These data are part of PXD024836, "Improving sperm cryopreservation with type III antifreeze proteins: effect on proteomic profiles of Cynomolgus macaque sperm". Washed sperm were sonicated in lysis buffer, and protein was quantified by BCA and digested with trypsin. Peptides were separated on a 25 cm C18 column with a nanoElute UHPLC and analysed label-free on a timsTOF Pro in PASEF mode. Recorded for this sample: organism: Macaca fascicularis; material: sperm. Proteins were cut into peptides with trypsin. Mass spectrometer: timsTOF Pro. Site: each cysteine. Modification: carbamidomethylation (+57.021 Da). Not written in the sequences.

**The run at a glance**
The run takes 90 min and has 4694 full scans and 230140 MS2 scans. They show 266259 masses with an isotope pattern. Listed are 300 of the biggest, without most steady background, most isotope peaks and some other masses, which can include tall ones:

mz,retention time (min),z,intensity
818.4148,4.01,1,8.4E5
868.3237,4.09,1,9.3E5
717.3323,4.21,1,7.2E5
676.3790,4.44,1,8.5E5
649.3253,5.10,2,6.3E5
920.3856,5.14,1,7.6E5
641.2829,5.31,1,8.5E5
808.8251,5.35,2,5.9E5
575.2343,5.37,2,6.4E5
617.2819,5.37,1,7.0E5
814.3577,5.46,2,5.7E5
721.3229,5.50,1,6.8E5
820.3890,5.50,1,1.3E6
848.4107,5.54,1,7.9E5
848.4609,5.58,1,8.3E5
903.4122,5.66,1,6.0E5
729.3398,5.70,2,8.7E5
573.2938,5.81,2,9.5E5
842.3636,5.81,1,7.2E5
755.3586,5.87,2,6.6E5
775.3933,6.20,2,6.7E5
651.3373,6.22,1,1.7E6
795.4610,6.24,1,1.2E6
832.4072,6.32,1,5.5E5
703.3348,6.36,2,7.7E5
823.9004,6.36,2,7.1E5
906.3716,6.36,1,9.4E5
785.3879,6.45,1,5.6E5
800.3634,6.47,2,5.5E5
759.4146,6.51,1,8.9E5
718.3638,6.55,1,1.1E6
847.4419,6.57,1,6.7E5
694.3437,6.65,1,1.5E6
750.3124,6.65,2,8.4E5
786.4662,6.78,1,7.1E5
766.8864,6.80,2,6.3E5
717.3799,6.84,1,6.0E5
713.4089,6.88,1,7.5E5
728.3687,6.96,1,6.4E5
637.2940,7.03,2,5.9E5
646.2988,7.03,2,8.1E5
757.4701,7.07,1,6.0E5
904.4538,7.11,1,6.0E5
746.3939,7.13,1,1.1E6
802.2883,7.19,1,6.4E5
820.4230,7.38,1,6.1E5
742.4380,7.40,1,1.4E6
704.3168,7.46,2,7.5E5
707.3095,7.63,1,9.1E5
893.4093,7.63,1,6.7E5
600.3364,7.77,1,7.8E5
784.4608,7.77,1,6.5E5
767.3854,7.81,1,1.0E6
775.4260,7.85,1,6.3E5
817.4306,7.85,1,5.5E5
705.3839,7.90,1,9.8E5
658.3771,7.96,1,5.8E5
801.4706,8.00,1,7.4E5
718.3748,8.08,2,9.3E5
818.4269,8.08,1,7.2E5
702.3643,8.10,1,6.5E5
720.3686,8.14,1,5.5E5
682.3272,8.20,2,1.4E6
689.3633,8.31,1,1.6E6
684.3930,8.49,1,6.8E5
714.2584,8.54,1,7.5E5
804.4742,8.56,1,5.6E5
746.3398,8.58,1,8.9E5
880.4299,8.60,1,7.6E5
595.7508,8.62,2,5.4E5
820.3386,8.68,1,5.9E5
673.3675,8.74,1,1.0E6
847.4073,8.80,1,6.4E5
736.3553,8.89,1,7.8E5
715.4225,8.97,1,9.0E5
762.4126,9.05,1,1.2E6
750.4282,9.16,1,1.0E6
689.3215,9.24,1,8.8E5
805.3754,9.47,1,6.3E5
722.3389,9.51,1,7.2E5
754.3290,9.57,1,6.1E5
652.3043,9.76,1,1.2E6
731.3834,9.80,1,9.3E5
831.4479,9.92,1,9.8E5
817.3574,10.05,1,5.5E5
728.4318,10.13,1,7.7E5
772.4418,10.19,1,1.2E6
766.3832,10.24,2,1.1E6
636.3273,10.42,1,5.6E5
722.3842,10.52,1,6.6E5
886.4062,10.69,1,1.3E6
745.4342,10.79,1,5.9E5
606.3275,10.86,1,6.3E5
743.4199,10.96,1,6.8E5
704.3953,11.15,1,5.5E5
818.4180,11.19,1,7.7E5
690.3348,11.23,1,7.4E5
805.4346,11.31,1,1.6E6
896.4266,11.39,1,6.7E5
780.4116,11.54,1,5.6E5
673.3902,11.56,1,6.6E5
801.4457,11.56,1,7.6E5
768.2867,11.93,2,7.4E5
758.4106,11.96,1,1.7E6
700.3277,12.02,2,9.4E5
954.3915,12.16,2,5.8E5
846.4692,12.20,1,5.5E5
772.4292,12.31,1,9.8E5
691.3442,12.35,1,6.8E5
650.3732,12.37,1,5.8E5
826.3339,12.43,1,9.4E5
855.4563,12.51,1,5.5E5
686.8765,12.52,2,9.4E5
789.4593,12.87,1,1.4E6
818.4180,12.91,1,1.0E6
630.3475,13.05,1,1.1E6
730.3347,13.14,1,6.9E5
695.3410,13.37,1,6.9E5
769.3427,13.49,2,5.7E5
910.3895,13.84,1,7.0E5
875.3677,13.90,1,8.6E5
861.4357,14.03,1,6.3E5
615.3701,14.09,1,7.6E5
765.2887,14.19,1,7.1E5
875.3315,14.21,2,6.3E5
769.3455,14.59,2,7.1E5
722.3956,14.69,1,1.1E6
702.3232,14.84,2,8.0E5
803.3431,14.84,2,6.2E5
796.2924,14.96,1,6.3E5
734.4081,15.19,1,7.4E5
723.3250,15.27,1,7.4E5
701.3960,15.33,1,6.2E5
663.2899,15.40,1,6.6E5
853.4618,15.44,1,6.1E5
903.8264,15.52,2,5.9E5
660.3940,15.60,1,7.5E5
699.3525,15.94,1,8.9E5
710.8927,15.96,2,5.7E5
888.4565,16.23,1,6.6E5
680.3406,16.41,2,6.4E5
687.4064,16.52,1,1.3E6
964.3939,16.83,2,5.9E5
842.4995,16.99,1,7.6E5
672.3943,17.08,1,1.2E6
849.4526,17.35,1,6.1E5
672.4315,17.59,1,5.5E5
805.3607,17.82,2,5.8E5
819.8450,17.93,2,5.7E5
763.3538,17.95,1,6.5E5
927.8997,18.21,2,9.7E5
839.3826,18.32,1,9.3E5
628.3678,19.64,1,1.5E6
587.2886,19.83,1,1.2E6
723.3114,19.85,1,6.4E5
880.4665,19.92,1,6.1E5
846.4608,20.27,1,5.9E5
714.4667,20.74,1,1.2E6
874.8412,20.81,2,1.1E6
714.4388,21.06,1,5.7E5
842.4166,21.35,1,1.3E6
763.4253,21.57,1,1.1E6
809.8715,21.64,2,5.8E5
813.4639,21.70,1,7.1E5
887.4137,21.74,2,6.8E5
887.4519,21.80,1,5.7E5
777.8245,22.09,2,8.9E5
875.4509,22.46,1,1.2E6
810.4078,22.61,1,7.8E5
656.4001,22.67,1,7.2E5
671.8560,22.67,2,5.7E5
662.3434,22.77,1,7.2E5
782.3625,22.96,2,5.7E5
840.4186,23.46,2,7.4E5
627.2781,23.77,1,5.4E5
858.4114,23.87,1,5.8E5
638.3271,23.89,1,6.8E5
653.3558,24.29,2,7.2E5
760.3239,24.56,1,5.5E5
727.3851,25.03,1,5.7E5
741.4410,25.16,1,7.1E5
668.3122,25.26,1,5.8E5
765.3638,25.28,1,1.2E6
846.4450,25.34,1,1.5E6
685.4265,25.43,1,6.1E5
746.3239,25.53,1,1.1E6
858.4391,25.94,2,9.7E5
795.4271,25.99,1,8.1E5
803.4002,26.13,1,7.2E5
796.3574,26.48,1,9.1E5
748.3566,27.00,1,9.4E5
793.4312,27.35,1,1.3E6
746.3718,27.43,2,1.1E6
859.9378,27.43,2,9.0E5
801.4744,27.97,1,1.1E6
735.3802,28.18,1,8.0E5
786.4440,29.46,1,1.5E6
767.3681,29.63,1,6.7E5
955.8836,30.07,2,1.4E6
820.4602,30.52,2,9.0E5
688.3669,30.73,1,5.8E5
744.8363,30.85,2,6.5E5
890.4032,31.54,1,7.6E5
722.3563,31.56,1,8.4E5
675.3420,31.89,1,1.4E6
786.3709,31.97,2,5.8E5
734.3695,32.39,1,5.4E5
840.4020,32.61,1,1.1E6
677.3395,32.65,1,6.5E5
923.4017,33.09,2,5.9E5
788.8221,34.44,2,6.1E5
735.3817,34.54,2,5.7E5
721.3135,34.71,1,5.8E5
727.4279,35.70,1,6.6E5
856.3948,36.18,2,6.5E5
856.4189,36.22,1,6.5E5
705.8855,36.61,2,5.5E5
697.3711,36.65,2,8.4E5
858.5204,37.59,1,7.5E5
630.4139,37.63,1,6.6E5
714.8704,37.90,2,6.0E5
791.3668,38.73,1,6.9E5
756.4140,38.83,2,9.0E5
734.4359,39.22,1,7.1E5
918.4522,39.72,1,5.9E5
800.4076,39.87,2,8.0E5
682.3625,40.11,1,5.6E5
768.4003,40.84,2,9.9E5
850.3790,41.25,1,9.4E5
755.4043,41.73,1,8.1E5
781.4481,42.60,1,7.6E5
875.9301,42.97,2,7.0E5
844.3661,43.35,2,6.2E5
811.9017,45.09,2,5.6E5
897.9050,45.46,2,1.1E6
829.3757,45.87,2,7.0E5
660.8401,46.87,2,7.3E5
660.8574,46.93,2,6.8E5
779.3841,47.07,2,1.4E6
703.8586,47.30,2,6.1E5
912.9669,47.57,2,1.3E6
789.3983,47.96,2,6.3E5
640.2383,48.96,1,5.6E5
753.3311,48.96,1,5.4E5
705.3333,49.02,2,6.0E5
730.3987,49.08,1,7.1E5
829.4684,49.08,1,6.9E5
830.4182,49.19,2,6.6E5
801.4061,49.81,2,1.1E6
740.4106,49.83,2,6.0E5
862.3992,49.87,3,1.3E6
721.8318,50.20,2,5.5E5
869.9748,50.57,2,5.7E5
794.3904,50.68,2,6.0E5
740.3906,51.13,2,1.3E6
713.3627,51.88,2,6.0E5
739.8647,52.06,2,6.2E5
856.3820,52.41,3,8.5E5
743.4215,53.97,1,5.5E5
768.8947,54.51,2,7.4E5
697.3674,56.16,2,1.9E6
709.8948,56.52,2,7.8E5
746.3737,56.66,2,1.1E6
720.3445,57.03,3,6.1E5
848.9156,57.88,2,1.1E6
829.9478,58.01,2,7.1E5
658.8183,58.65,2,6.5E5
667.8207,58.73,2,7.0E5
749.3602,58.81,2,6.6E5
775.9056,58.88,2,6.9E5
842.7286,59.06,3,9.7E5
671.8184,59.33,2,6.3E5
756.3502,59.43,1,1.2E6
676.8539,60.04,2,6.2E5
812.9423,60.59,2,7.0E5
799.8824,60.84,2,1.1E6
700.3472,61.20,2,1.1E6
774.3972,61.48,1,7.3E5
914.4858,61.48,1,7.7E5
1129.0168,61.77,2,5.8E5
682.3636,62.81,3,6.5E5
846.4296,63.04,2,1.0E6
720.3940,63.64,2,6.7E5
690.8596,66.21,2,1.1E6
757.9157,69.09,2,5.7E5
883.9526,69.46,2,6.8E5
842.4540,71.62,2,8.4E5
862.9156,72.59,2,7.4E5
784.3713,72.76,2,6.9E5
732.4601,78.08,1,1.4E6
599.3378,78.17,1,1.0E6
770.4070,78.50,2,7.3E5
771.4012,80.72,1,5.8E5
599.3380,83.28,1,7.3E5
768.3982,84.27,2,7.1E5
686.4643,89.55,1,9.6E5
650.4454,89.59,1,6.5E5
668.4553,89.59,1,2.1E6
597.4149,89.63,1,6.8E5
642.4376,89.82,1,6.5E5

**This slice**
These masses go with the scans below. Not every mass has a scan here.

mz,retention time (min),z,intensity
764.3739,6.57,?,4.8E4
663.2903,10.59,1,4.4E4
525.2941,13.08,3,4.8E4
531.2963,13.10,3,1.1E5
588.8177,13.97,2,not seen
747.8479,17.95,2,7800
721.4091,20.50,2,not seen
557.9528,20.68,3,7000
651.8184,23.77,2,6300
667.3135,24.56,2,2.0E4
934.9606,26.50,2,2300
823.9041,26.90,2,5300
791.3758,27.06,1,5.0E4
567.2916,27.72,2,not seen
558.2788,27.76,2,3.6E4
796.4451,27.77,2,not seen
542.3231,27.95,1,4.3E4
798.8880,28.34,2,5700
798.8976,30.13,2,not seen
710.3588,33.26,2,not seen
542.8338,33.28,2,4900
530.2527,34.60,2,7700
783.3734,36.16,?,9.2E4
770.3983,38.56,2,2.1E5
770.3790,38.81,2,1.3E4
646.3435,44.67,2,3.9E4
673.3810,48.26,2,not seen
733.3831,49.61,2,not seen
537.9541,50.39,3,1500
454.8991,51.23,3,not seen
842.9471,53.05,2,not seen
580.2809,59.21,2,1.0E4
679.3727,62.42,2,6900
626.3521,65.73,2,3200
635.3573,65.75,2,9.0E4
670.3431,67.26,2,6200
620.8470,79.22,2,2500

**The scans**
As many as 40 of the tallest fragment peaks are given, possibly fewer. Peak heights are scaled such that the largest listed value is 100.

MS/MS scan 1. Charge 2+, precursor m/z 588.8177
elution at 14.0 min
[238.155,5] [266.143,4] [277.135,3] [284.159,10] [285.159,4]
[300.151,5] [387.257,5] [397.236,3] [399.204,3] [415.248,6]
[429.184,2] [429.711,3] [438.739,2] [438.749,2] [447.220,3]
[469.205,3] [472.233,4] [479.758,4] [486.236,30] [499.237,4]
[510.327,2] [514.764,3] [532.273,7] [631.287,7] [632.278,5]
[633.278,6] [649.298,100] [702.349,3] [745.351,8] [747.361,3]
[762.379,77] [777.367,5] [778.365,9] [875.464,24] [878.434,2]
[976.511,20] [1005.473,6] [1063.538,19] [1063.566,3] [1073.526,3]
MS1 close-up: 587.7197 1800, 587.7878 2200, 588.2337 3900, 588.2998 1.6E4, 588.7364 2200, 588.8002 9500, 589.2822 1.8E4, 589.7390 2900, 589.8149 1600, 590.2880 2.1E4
Fragment ions: b3-18 = 284.159, a4 = 387.257, b4-18 = 397.236, y3 = 399.204, b4 = 415.248, y4-17 = 469.205, y8-18^2 = 479.758, y4 = 486.236, b5-18 = 510.327, y9^2 = 532.273, y5-18 = 631.287, y5-17 = 632.278, y5 = 649.298, y6-17 = 745.351, y6 = 762.379, y7 = 875.464, y8 = 976.511, y9 = 1063.538
Top candidate: ISTLLYSSHR (0.99)

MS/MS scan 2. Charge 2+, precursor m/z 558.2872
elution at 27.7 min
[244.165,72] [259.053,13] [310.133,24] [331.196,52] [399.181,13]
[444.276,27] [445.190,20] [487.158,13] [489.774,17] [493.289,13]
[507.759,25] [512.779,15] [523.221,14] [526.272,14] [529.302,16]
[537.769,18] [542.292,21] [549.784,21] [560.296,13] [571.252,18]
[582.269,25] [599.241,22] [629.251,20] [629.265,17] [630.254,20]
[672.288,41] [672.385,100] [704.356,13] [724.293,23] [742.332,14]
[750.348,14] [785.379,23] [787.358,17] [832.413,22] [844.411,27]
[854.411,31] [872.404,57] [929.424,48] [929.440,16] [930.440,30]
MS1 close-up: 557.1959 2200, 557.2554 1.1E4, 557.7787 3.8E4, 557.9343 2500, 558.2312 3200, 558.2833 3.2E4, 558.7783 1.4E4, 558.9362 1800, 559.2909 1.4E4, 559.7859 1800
Fragment ions: y2 = 244.165, y3 = 331.196, y4 = 444.276, y9-18^2 = 507.759, b6 = 672.288, y6 = 672.385, b7 = 785.379, y7 = 832.413, a8 = 844.411, b8-18 = 854.411, b8 = 872.404
Top candidate: T(-h2o)LSCIDLSPK (0.45); else TLS(-h2o)CIDLSPK (0.40)
Positional isomers that this scan does not fully resolve.

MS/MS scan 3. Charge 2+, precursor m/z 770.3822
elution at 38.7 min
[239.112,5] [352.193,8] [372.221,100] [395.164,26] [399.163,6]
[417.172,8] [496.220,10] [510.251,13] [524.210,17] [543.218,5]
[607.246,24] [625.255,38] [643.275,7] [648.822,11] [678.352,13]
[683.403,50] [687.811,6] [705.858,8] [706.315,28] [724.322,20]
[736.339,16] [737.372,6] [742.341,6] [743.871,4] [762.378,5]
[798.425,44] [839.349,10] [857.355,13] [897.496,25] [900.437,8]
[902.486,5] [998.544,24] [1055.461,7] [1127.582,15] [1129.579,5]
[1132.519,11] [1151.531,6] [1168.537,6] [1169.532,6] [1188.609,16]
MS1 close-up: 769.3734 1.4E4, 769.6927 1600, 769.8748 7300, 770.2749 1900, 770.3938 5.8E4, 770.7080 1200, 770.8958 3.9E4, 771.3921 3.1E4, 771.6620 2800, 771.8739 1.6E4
Fragment ions: y3 = 372.221, b3-18 = 395.164, WET-18 internal = 399.163, WET internal = 417.172, b4-18 = 524.210, b5-18 = 625.255, b5 = 643.275, y11-17^2 = 648.822, y6 = 683.403, y12^2 = 705.858, b6-18 = 724.322, b6 = 742.341, y7 = 798.425, b7-18 = 839.349, b7 = 857.355, y8 = 897.496, y9 = 998.544, b9 = 1055.461, y10 = 1127.582, b10 = 1168.537, b10 iso1 = 1169.532
Top candidate: EPWETVDPTIPQK (0.99)

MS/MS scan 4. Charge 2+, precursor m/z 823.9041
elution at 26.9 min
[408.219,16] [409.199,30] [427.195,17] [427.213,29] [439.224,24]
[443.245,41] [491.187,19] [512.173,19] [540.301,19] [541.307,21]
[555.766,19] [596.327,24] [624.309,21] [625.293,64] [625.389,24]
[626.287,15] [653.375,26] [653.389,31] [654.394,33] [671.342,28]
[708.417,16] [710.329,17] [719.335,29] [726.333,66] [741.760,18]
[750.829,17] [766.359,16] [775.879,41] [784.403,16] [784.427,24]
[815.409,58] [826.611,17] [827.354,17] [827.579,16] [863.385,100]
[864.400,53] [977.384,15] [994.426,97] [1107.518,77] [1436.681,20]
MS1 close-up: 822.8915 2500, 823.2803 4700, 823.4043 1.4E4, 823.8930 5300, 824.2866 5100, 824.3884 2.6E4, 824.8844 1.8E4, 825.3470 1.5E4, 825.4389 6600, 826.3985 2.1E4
Fragment ions: b4-18 = 409.199, b4 = 427.213, y3 = 439.224, ISEL internal = 443.245, b5 = 540.301, y5 = 625.293, a6 = 625.389, b6 = 653.389, y12-17^2 = 710.329, y6 = 726.333, b7 = 784.427, precursor-17^2 = 815.409, y7 = 863.385, y8 = 994.426, y9 = 1107.518, y12 = 1436.681
Top candidate: PISELLMHTGETYR (0.99)

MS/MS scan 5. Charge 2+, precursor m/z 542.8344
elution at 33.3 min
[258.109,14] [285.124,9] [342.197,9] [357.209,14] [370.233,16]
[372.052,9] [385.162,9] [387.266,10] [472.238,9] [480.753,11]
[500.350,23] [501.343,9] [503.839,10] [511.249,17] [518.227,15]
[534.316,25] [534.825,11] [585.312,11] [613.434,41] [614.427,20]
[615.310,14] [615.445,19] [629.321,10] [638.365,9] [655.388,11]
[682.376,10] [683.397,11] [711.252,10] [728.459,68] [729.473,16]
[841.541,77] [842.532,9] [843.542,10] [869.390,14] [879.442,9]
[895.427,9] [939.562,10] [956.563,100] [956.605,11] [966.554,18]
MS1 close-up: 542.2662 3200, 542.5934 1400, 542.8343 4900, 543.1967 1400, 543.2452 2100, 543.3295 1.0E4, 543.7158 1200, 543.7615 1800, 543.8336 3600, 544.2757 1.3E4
Fragment ions: IDI internal = 342.197, b3 = 357.209, y3 = 387.266, b4 = 472.238, y4 = 500.350, precursor-17^2 = 534.316, y5 = 613.434, y6 = 728.459, y7 = 841.541, y8 = 956.563
Top candidate: KDIDILIVR (0.99)

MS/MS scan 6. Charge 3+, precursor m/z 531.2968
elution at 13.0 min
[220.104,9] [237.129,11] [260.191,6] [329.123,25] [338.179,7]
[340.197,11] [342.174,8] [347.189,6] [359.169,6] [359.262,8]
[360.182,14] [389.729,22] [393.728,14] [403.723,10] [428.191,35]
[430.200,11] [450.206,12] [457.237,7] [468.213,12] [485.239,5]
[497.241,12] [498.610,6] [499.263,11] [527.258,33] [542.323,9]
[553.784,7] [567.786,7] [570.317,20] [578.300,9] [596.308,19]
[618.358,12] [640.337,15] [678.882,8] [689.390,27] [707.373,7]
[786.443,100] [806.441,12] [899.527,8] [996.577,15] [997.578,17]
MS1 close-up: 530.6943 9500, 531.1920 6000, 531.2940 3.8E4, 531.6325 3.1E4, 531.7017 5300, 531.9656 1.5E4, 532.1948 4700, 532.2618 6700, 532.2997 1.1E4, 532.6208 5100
Fragment ions: b2 = 237.129, y2 = 260.191, PAC internal = 329.123, b7-18^2 = 338.179, b7^2 = 347.189, CVV internal = 359.169, y3 = 359.262, SSGK internal = 360.182, y7^2 = 393.728, b8^2 = 403.723, PACV internal = 428.191, b5-18 = 450.206, b5 = 468.213, PACVV internal = 527.258, b11^2 = 567.786, b6-18 = 578.300, b6 = 596.308, y5 = 618.358, PACVVL internal = 640.337, y6 = 689.390, y7 = 786.443, b8 = 806.441, y8 = 899.527, y9 = 996.577, y9 iso1 = 997.578
Top candidate: VHSSGKPIPACVVLK (0.99)

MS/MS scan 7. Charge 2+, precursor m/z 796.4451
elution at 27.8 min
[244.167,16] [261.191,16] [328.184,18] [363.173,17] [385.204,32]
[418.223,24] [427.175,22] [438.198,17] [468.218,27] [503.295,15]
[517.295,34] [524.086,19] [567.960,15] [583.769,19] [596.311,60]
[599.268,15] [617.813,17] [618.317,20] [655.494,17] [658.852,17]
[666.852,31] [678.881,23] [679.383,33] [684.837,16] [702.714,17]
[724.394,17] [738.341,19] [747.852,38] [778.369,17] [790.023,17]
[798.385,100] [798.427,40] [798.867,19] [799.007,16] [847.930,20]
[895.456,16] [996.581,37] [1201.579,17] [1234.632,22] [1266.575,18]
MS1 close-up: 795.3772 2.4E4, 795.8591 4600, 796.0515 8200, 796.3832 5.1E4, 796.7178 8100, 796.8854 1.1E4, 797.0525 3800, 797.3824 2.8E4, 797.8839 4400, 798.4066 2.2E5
The same neutral mass as scan 6, at another charge, but 15 min later. Shared peaks include that scan's b5, b6 and y9.
Fragment ions: b5 = 468.218, b6 = 596.311, b13^2 = 666.852, y9 = 996.581
Top candidate: VHSSGKPIPACVVLK (0.60)

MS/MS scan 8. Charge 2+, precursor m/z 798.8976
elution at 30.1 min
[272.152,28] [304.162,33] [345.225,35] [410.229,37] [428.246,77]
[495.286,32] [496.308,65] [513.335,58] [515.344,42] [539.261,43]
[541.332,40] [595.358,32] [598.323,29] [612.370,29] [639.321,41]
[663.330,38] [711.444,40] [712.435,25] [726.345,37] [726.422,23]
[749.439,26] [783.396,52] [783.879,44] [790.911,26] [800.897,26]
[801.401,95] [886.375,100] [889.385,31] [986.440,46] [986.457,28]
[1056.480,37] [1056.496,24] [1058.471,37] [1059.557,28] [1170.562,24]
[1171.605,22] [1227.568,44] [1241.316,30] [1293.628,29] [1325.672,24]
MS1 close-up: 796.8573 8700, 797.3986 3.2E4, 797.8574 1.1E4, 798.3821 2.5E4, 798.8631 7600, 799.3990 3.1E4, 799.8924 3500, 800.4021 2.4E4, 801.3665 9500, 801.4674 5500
Fragment ions: y2 = 304.162, b5 = 428.246, a6 = 513.335, b6 = 541.332, b7 = 612.370, y5 = 639.321, y12^2 = 663.330, b8 = 711.444, y6 = 726.345, y7 = 886.375, y9 = 1056.496, b11 = 1059.557, y12 = 1325.672
Top candidate: TGLVGLAVCSTPHER (0.99)

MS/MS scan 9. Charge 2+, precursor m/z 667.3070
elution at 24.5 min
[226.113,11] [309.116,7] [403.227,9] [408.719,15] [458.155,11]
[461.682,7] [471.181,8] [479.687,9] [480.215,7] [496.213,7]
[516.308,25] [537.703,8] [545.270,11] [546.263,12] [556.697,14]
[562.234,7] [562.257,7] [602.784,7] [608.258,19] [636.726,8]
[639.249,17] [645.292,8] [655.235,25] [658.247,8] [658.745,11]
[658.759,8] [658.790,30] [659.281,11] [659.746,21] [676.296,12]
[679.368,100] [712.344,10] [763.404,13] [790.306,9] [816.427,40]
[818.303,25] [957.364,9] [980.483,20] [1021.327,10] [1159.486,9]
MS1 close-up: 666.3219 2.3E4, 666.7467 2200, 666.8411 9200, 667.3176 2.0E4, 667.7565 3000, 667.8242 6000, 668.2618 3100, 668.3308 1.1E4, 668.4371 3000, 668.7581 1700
Fragment ions: none made
Top candidate: no confident match

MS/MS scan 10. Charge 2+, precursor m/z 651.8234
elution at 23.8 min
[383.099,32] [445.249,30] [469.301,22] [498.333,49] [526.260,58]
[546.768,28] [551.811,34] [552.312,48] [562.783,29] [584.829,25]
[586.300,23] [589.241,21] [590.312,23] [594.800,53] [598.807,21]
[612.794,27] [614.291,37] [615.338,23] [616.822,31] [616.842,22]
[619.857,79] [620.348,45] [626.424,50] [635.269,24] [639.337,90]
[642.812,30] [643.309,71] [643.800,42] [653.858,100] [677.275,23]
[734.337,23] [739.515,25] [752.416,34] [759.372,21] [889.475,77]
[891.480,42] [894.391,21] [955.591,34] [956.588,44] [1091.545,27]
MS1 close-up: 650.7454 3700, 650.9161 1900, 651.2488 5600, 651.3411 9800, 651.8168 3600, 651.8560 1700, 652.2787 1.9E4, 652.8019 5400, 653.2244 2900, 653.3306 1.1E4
Fragment ions: y7^2 = 445.249, y4 = 526.260, y10-17^2 = 586.300, y10^2 = 594.800, y5 = 639.337, precursor-18^2 = 642.812, precursor-17^2 = 643.309, y6 = 752.416, b7-18 = 759.372, y7 = 889.475, y9 = 1091.545
Top candidate: NPSDHLITSYR (0.99)

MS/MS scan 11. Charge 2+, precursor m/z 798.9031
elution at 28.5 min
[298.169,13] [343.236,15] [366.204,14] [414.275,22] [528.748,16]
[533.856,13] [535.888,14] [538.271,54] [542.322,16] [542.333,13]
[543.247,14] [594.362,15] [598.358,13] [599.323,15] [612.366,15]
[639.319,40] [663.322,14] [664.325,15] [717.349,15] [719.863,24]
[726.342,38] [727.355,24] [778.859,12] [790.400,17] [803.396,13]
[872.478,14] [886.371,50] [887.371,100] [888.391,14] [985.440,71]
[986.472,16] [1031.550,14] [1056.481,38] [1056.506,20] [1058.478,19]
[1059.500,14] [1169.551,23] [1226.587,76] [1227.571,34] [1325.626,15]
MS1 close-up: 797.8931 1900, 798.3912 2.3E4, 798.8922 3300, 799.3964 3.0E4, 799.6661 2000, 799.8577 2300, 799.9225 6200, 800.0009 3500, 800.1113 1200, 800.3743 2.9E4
The same precursor as scan 8, but 2 min earlier. Recurring here: scan 8's b7, y5, y6, y7, y9 and y12^2.
Fragment ions: y9^2 = 528.748, y4 = 538.271, b7-18 = 594.362, b7 = 612.366, y5 = 639.319, y12^2 = 663.322, y13^2 = 719.863, y6 = 726.342, precursor-17^2 = 790.400, y7 = 886.371, y8 = 985.440, y9 = 1056.481, y10 = 1169.551, y11 = 1226.587, y12 = 1325.626
Top candidate: TGLVGLAVCSTPHER (0.99)

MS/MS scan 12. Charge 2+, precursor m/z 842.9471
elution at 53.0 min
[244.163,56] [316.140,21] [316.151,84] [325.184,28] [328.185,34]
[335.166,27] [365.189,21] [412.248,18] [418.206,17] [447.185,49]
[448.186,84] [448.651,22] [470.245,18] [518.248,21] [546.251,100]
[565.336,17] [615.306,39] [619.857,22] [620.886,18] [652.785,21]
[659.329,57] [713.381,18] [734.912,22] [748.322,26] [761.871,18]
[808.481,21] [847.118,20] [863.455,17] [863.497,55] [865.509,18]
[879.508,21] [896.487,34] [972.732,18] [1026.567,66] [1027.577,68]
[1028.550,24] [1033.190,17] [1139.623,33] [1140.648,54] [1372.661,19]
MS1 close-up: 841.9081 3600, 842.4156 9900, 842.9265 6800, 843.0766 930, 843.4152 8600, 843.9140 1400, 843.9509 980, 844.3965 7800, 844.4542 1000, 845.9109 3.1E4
Fragment ions: y2 = 244.163, b4 = 447.185, b5 = 546.251, y5 = 565.336, y12^2 = 619.857, b6 = 659.329, y14^2 = 734.912, y9 = 863.497, y10 = 1026.567, y10 iso1 = 1027.577
Top candidate: TDVMVIYGAVALHAPK (0.99)

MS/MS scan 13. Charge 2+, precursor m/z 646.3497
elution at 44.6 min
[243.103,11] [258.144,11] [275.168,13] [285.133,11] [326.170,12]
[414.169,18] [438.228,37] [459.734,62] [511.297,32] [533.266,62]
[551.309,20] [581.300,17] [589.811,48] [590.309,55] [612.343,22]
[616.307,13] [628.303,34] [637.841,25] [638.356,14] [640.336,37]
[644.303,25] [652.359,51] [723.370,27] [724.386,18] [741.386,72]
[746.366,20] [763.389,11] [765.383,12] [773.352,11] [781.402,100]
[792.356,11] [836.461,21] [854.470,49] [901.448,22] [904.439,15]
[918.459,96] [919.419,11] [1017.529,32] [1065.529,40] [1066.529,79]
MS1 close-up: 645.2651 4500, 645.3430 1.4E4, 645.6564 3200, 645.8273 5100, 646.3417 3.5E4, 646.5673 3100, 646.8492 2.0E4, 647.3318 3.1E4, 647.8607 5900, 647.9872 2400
Fragment ions: y2-17 = 258.144, y2 = 275.168, FH internal = 285.133, y3 = 438.228, y7^2 = 459.734, b4 = 511.297, y8^2 = 533.266, y4 = 551.309, y9-17^2 = 581.300, y9^2 = 589.811, y9^2 iso1 = 590.309, a5 = 612.343, precursor-17^2 = 637.841, b5 = 640.336, y5 = 652.359, b6-18 = 723.370, b6 = 741.386, y6-18 = 763.389, y6 = 781.402, b7-18 = 836.461, b7 = 854.470, y7 = 918.459, b8 = 1017.529, y8 = 1065.529
Top candidate: ILFHETLYQK (0.99)

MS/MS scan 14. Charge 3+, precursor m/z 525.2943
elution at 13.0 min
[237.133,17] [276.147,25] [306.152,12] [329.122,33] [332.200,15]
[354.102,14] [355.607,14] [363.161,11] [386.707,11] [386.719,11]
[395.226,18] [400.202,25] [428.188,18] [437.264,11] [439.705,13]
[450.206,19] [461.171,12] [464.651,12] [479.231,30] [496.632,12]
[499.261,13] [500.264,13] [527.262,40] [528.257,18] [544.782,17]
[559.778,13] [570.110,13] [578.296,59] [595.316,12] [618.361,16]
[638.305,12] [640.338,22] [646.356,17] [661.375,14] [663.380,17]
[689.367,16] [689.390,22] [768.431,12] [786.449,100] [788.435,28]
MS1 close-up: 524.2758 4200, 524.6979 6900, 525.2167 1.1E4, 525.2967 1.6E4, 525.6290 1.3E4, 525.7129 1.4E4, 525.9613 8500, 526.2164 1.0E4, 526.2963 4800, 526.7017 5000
Compared with scan 6, the neutral mass is about 18.01 Da lighter. Shared peaks include scan 6's b2, y5, y6 and y7. Shifted by that mass: scan 6's b5 to 450.206, b6 to 578.296, b8 to 788.435.
Fragment ions: b2 = 237.133, b3 = 306.152, PAC internal = 329.122, b5 = 450.206, PACVV internal = 527.262, b6 = 578.296, y5 = 618.361, y6 = 689.390, y7 = 786.449, b8 = 788.435
Top candidate: VHS(-h2o)SGKPIPACVVLK (0.60); else VHSS(-h2o)GKPIPACVVLK (0.25)
Positional isomers that this scan does not fully resolve.

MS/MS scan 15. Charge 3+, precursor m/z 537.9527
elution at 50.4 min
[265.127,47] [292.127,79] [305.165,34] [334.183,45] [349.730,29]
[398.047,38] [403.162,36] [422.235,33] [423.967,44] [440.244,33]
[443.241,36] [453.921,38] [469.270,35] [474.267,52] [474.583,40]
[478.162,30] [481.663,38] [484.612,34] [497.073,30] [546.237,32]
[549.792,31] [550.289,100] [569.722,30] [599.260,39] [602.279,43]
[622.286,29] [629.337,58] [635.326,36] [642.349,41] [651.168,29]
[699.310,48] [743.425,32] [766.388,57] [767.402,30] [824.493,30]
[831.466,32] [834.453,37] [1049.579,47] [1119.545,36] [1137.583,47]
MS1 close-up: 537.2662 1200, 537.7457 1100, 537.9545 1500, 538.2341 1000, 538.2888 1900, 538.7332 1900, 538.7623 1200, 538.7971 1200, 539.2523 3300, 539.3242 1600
Fragment ions: y7^2 = 440.244, y4-18 = 474.267, y5 = 629.337, y11^2 = 642.349, y9 = 1049.579
Top candidate: TVQYAGLLHHLTMK (0.50)

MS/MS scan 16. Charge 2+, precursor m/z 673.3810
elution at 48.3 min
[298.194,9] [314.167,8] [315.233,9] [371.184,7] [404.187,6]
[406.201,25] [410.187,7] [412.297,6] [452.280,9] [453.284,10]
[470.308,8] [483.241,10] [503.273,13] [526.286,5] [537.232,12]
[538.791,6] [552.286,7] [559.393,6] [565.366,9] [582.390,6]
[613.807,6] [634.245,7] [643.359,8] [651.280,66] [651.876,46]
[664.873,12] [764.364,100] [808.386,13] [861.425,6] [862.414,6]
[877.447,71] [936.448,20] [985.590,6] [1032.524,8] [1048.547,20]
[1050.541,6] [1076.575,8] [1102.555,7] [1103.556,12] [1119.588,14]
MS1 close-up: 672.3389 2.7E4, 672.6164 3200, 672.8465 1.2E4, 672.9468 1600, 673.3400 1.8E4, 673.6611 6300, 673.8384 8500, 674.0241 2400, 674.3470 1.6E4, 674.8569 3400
Fragment ions: y4 = 406.201, b4-17 = 452.280, y5 = 537.232, b5-17 = 565.366, b5 = 582.390, y6 = 651.280, y7 = 764.364, y8 = 877.447, y9 = 1048.547, y10-17 = 1102.555, y10 = 1119.588
Top candidate: LLAK(carb)ILNMSSGR (0.85)

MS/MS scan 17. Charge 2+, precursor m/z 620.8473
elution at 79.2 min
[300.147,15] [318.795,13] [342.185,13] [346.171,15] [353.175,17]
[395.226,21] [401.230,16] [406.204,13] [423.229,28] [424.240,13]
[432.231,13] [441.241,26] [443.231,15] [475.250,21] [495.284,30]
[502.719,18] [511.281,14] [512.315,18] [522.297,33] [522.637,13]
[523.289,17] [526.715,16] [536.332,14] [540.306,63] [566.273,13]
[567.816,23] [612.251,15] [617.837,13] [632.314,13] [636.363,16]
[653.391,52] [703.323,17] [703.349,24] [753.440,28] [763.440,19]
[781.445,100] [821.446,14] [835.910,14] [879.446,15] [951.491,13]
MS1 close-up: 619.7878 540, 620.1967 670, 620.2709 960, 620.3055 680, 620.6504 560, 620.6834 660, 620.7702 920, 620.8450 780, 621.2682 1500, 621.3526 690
Fragment ions: b3-17 = 353.175, b4-18 = 423.229, b4 = 441.241, a5 = 512.315, b5-18 = 522.297, b5-17 = 523.289, b5 = 540.306, b6-17 = 636.363, b6 = 653.391, b7-18 = 763.440, b7 = 781.445
Top candidate: QLQAVLQWIAA (0.25)

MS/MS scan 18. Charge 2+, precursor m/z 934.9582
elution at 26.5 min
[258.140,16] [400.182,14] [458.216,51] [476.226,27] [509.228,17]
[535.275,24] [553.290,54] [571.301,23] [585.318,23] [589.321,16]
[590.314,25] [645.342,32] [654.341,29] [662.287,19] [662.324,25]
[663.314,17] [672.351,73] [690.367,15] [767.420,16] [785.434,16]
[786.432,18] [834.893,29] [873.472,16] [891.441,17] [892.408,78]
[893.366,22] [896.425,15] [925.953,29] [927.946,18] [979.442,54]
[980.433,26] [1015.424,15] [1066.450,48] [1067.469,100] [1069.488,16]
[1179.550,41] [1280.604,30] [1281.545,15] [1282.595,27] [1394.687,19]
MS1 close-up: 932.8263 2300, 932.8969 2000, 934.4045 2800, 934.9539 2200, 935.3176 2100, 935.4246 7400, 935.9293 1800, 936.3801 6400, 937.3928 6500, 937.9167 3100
Fragment ions: b5-18 = 458.216, b5 = 476.226, b6-18 = 571.301, b6 = 589.321, y5 = 662.324, b7-18 = 672.351, b7 = 690.367, b8-18 = 785.434, y15^2 = 834.893, y16^2 = 891.441, y7 = 892.408, precursor-18^2 = 925.953, y8 = 979.442, y9 = 1066.450, y10 = 1179.550, y11 = 1280.604
Top candidate: SLSSTLTLSSTEYQSHK (0.99)

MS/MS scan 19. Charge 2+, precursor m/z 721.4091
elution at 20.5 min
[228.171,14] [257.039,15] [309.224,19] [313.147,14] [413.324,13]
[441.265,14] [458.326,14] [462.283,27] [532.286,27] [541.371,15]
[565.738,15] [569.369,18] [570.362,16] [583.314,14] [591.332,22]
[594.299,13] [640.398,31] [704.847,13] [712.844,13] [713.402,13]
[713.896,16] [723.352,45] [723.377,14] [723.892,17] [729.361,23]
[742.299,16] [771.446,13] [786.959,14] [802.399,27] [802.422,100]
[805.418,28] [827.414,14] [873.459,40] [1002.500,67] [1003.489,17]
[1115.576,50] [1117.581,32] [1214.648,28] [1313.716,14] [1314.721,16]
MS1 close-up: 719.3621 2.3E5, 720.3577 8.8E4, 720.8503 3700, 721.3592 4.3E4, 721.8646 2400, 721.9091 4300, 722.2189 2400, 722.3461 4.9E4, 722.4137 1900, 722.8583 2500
Fragment ions: b2 = 228.171, b3-18 = 309.224, VVLE internal = 441.265, y4 = 462.283, b10-18^2 = 532.286, b5 = 569.369, b11-17^2 = 583.314, y5 = 591.332, b6 = 640.398, y7 = 802.422, y8 = 873.459, y9 = 1002.500, y10 = 1115.576, y11 = 1214.648, y12 = 1313.716, y12 iso1 = 1314.721
Top candidate: KVVLEAPNETTLK (0.99)

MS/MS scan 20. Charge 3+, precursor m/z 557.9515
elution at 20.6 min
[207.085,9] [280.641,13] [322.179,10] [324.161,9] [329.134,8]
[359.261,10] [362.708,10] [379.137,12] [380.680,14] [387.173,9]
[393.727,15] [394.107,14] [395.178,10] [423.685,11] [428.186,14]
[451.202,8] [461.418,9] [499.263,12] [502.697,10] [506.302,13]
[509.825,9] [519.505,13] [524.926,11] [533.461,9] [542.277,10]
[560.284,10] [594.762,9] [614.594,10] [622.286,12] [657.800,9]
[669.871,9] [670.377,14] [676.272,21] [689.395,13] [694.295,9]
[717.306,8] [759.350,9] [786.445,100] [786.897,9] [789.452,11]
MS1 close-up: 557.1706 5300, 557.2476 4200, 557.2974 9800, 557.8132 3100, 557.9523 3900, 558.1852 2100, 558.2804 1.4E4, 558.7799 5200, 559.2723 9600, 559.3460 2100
Against scan 6, the neutral mass is about 79.96 Da heavier. Recurring here: scan 6's y3, y6, y7 and y7^2. Shifted by that mass, divided by the ion's charge: that scan's b6 to 676.272, b7^2 to 387.173.
Fragment ions: b3 = 324.161, y3 = 359.261, b7^2 = 387.173, y7^2 = 393.727, b6 = 676.272, y6 = 689.395, y7 = 786.445, y14^2 = 786.897
Top candidate: VHSS(ph)GKPIPACVVLK (0.70); else VHS(ph)SGKPIPACVVLK (0.15)
Positional isomers that this scan does not fully resolve.

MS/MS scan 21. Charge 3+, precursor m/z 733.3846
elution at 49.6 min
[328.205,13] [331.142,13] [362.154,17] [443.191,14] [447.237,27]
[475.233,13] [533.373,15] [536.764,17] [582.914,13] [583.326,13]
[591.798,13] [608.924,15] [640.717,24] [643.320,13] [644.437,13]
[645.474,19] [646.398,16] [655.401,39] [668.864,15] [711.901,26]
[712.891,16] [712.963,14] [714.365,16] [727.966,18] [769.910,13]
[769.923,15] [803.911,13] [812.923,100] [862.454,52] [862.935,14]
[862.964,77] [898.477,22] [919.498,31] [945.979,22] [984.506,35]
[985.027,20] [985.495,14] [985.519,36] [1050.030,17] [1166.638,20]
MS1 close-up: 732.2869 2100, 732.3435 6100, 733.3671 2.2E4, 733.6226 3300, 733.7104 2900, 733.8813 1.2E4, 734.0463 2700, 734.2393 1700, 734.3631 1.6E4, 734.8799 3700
Fragment ions: y6^2 = 328.205, b3 = 362.154, a4 = 447.237, b4 = 475.233, y12^2 = 583.326, b6-18 = 643.320, y6 = 655.401, y14^2 = 711.901, y16-18^2 = 803.911, y16^2 = 812.923, y17^2 = 862.454, y9 = 898.477, y19^2 = 984.506, y20^2 = 1050.030
Top candidate: VMMLVSDEKPGIGGEPLLGQK (0.90)

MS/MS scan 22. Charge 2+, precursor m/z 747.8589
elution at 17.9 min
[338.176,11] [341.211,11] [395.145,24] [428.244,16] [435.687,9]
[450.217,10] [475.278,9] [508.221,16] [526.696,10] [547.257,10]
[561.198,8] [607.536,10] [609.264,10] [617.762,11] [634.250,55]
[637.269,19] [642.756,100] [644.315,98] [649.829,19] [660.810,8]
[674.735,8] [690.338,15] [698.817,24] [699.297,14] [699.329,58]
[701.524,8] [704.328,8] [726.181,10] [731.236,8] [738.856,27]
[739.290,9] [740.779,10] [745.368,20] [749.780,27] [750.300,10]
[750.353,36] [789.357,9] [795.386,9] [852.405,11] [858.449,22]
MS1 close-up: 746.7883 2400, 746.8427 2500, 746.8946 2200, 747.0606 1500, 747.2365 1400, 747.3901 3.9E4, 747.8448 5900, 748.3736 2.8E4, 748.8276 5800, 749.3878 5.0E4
Fragment ions: b3 = 395.145, y4 = 450.217, b4 = 508.221, y5 = 547.257, b5 = 637.269, y6 = 644.315, y12-18^2 = 690.338, y12^2 = 699.329, precursor-18^2 = 738.856, y7 = 745.368, b6 = 750.353, y8 = 858.449
Top candidate: PHCLEITPPSSEK (0.99)

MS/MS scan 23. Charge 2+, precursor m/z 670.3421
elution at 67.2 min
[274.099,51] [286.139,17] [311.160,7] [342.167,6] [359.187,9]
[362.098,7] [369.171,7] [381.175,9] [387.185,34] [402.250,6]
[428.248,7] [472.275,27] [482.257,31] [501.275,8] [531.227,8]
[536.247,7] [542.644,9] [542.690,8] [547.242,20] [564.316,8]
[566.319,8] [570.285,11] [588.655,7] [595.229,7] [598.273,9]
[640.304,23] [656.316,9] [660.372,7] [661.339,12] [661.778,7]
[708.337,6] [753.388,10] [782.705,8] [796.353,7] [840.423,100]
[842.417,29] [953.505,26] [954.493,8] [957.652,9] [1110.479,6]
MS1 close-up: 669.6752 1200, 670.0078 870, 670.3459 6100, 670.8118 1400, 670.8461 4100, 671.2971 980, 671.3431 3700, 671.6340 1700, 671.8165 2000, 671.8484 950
Fragment ions: b3 = 274.099, GDL internal = 286.139, a4 = 359.187, b4-18 = 369.171, b4 = 387.185, b5-18 = 482.257, y4-17 = 536.247, y5 = 640.304, precursor-18^2 = 661.339, y6 = 753.388, y7 = 840.423, y8 = 953.505
Top candidate: TGDLLSLSQMFK (0.90)

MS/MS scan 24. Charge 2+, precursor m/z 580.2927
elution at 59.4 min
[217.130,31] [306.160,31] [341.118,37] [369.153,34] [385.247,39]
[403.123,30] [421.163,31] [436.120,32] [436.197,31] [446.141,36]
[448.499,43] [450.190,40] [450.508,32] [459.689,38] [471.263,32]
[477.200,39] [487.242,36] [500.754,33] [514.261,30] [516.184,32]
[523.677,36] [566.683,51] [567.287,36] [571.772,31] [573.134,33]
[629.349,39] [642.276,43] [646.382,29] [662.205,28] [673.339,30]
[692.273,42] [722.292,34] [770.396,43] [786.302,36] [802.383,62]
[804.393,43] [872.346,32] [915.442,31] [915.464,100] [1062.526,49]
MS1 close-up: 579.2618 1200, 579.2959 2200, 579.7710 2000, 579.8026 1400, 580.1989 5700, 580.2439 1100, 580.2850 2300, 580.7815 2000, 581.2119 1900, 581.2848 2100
Fragment ions: a2 = 217.130, y5 = 673.339, y6 = 802.383, y7 = 915.464, y8 = 1062.526
Top candidate: PFLEQCPIR (0.98)

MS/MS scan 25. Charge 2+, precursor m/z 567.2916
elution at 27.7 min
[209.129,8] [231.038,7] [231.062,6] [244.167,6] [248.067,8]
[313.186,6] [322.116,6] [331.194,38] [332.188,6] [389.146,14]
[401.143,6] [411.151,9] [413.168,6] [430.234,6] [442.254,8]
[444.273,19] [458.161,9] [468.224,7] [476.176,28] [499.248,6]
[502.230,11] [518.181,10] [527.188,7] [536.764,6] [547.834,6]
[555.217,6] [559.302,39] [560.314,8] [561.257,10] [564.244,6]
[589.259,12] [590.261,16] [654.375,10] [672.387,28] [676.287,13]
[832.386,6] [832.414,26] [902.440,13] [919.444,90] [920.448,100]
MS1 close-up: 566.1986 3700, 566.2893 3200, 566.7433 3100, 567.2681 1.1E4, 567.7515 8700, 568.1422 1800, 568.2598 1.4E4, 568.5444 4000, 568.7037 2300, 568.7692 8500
Fragment ions: y2 = 244.167, SC internal = 248.067, y3-18 = 313.186, y3 = 331.194, CID internal = 389.146, y4 = 444.273, SCID internal = 476.176, CIDL internal = 502.230, y5 = 559.302, y6-18 = 654.375, y6 = 672.387, y7 = 832.414, y8 = 919.444, y8 iso1 = 920.448
Top candidate: TLSCIDLSPK (0.99)

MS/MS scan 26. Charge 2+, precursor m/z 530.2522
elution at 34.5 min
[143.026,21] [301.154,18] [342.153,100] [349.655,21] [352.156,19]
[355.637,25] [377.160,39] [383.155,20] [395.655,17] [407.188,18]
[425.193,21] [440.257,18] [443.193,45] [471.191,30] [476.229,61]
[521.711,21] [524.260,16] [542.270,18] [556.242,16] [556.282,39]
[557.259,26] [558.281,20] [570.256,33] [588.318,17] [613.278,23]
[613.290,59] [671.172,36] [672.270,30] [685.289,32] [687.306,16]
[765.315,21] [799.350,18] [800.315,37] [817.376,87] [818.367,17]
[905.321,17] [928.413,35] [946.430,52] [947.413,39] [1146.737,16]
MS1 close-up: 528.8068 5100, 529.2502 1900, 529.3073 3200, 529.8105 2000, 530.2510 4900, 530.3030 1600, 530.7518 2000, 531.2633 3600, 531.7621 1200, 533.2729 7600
Fragment ions: GFH internal = 342.153, HVD internal = 352.156, y3 = 377.160, EGFH internal = 471.191, y4 = 476.229, y5 = 613.290, y7-18 = 799.350, y7 = 817.376, y8-18 = 928.413, y8 = 946.430
Top candidate: IEGFHVDDK (0.98)

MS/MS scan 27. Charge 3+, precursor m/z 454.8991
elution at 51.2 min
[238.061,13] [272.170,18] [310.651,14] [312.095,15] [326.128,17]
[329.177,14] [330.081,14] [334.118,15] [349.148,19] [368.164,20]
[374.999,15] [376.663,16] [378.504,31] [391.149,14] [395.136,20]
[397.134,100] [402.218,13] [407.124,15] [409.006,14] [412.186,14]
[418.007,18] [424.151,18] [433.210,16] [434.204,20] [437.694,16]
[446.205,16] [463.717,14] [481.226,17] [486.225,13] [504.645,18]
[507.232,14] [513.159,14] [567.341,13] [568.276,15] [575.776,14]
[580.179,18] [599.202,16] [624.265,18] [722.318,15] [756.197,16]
Fragment ions: none made
Top candidate: unknown

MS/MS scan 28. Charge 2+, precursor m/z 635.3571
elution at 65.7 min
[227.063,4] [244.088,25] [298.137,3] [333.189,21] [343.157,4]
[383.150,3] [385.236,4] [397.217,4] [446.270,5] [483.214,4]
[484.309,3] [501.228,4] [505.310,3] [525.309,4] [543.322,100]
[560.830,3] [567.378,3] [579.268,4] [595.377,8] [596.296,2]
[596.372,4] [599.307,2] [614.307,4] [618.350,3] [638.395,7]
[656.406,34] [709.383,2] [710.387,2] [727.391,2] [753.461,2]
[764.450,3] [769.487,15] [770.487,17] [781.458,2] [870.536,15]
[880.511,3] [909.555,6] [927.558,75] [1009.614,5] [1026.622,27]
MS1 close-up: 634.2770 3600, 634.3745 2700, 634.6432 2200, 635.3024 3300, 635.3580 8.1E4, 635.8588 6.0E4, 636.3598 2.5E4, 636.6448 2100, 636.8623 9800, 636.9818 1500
Fragment ions: b2-17 = 227.063, b2 = 244.088, y2 = 333.189, b3 = 343.157, b4-17 = 383.150, PLW internal = 397.217, y3 = 446.270, b5-18 = 483.214, b5 = 501.228, y4-18 = 525.309, y4 = 543.322, b6-18 = 596.296, b6 = 614.307, y5 = 656.406, b7-18 = 709.383, b7 = 727.391, y6 = 769.487, y7 = 870.536, y8 = 927.558, y9 = 1026.622
Top candidate: DQVGTLLPLWK (0.99)

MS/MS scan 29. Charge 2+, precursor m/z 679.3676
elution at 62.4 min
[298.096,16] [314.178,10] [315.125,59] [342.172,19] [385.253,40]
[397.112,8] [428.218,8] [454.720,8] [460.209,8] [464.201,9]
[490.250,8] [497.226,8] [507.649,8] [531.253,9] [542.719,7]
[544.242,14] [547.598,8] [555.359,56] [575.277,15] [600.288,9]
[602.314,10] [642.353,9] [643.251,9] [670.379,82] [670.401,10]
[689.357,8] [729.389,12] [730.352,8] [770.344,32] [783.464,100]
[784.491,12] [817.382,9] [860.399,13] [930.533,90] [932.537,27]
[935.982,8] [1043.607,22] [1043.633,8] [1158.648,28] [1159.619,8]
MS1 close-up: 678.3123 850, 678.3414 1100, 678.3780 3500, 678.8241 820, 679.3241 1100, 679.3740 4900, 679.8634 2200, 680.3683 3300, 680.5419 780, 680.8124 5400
Fragment ions: b3-17 = 298.096, b3 = 315.125, y3 = 385.253, b4 = 428.218, y5 = 555.359, b5 = 575.277, y6 = 670.379, y7 = 783.464, b8 = 860.399, y8 = 930.533, y9 = 1043.633, y10 = 1158.648
Top candidate: AQDLFLDGIPLR (0.99)

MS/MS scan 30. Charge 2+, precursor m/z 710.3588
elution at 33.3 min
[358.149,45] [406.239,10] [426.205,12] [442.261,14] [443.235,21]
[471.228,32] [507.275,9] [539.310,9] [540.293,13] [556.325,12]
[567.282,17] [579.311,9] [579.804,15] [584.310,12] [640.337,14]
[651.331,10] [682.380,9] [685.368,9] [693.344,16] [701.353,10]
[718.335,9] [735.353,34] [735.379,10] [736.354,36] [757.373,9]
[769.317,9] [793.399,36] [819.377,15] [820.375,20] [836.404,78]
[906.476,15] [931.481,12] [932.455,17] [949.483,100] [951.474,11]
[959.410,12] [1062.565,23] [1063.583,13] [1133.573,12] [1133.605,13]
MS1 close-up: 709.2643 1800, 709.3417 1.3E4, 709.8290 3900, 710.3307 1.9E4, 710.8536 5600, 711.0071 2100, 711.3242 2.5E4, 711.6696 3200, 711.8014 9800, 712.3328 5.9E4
Fragment ions: b3 = 358.149, NILT internal = 442.261, a4 = 443.235, b4 = 471.228, b5-17 = 567.282, y10-18^2 = 579.804, b5 = 584.310, b6 = 685.368, precursor-18^2 = 701.353, y6-17 = 718.335, y6 = 735.353, y7-17 = 819.377, y7 = 836.404, y8-18 = 931.481, y8-17 = 932.455, y8 = 949.483, y9 = 1062.565
Top candidate: GWNILTNSEK(carb)SK (0.30); else GWNILTNSEKSK(carb) (0.05)
Positional isomers that this scan does not fully resolve.

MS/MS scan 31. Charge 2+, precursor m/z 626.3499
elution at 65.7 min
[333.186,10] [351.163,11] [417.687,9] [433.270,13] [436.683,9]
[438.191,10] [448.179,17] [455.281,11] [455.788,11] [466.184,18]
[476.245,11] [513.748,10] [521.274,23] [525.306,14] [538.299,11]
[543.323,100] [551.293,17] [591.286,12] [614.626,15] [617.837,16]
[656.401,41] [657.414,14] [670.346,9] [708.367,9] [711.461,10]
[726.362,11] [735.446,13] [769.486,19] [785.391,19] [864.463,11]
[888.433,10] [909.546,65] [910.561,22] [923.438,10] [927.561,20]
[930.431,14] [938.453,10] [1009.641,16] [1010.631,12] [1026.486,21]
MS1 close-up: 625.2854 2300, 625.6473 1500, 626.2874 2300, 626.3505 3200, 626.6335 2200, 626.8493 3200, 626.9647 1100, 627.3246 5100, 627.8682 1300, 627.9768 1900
Relative to scan 28, the neutral mass is about 18.01 Da lighter. Shared peaks include scan 28's y2, y4, y5 and y6. Shifted by that mass: scan 28's y8 to 909.546.
Fragment ions: y2 = 333.186, y8^2 = 455.281, b5-17 = 466.184, y4 = 543.323, precursor-17^2 = 617.837, y5 = 656.401, y6 = 769.486, y8 = 909.546
Top candidate: DQVGT(-h2o)LLPLWK (0.75); else D(-h2o)QVGTLLPLWK (0.10)
Positional isomers that this scan does not fully resolve.

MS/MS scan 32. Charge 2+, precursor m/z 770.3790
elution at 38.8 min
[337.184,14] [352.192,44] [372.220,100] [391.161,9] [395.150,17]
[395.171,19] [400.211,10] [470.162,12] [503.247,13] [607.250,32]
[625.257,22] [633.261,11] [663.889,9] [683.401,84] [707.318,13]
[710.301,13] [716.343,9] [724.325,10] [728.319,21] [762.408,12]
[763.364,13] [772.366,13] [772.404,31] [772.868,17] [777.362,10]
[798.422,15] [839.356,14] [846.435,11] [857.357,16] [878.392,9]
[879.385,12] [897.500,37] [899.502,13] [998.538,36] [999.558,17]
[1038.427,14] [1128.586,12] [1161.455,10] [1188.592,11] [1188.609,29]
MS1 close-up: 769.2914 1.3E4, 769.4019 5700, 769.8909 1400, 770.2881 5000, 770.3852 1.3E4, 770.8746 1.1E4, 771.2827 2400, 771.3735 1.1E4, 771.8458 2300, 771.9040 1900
Same precursor as scan 3 and at about the same time. Recurring here: that scan's b7, y3, y6, y7, y8 and y9.
Fragment ions: y3 = 372.220, b3-18 = 395.171, b5-18 = 625.257, y6 = 683.401, b6-18 = 724.325, PWETVD internal = 728.319, y7 = 798.422, b7-18 = 839.356, b7 = 857.357, y8 = 897.500, y9 = 998.538
Top candidate: EPWETVDPTIPQK (0.90)

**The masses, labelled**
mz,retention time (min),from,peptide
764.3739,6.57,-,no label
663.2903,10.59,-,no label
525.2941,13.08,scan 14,VHS(-h2o)SGKPIPACVVLK (site uncertain)
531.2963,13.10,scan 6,VHSSGKPIPACVVLK
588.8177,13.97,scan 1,ISTLLYSSHR
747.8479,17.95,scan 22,PHCLEITPPSSEK
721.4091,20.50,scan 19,KVVLEAPNETTLK
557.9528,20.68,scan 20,VHSS(ph)GKPIPACVVLK (site uncertain)
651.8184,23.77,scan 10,NPSDHLITSYR
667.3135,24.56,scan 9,no label
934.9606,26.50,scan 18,SLSSTLTLSSTEYQSHK
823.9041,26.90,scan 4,PISELLMHTGETYR
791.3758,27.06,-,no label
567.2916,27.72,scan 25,TLSCIDLSPK
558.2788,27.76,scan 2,T(-h2o)LSCIDLSPK (site uncertain)
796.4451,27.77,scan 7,VHSSGKPIPACVVLK (uncertain)
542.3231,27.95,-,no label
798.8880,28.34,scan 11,TGLVGLAVCSTPHER
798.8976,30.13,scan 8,TGLVGLAVCSTPHER
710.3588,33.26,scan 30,GWNILTNSEK(carb)SK (only a guess)
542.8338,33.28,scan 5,KDIDILIVR
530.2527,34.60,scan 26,IEGFHVDDK
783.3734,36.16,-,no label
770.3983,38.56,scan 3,EPWETVDPTIPQK
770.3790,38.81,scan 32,EPWETVDPTIPQK
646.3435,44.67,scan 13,ILFHETLYQK
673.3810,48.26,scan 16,LLAK(carb)ILNMSSGR
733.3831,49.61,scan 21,VMMLVSDEKPGIGGEPLLGQK
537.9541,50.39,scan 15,TVQYAGLLHHLTMK (only a guess)
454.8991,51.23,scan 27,no label
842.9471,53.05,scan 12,TDVMVIYGAVALHAPK
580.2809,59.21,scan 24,PFLEQCPIR
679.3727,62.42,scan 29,AQDLFLDGIPLR
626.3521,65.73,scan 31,DQVGT(-h2o)LLPLWK (site uncertain)
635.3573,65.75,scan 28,DQVGTLLPLWK
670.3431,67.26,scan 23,TGDLLSLSQMFK
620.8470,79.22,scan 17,QLQAVLQWIAA (only a guess)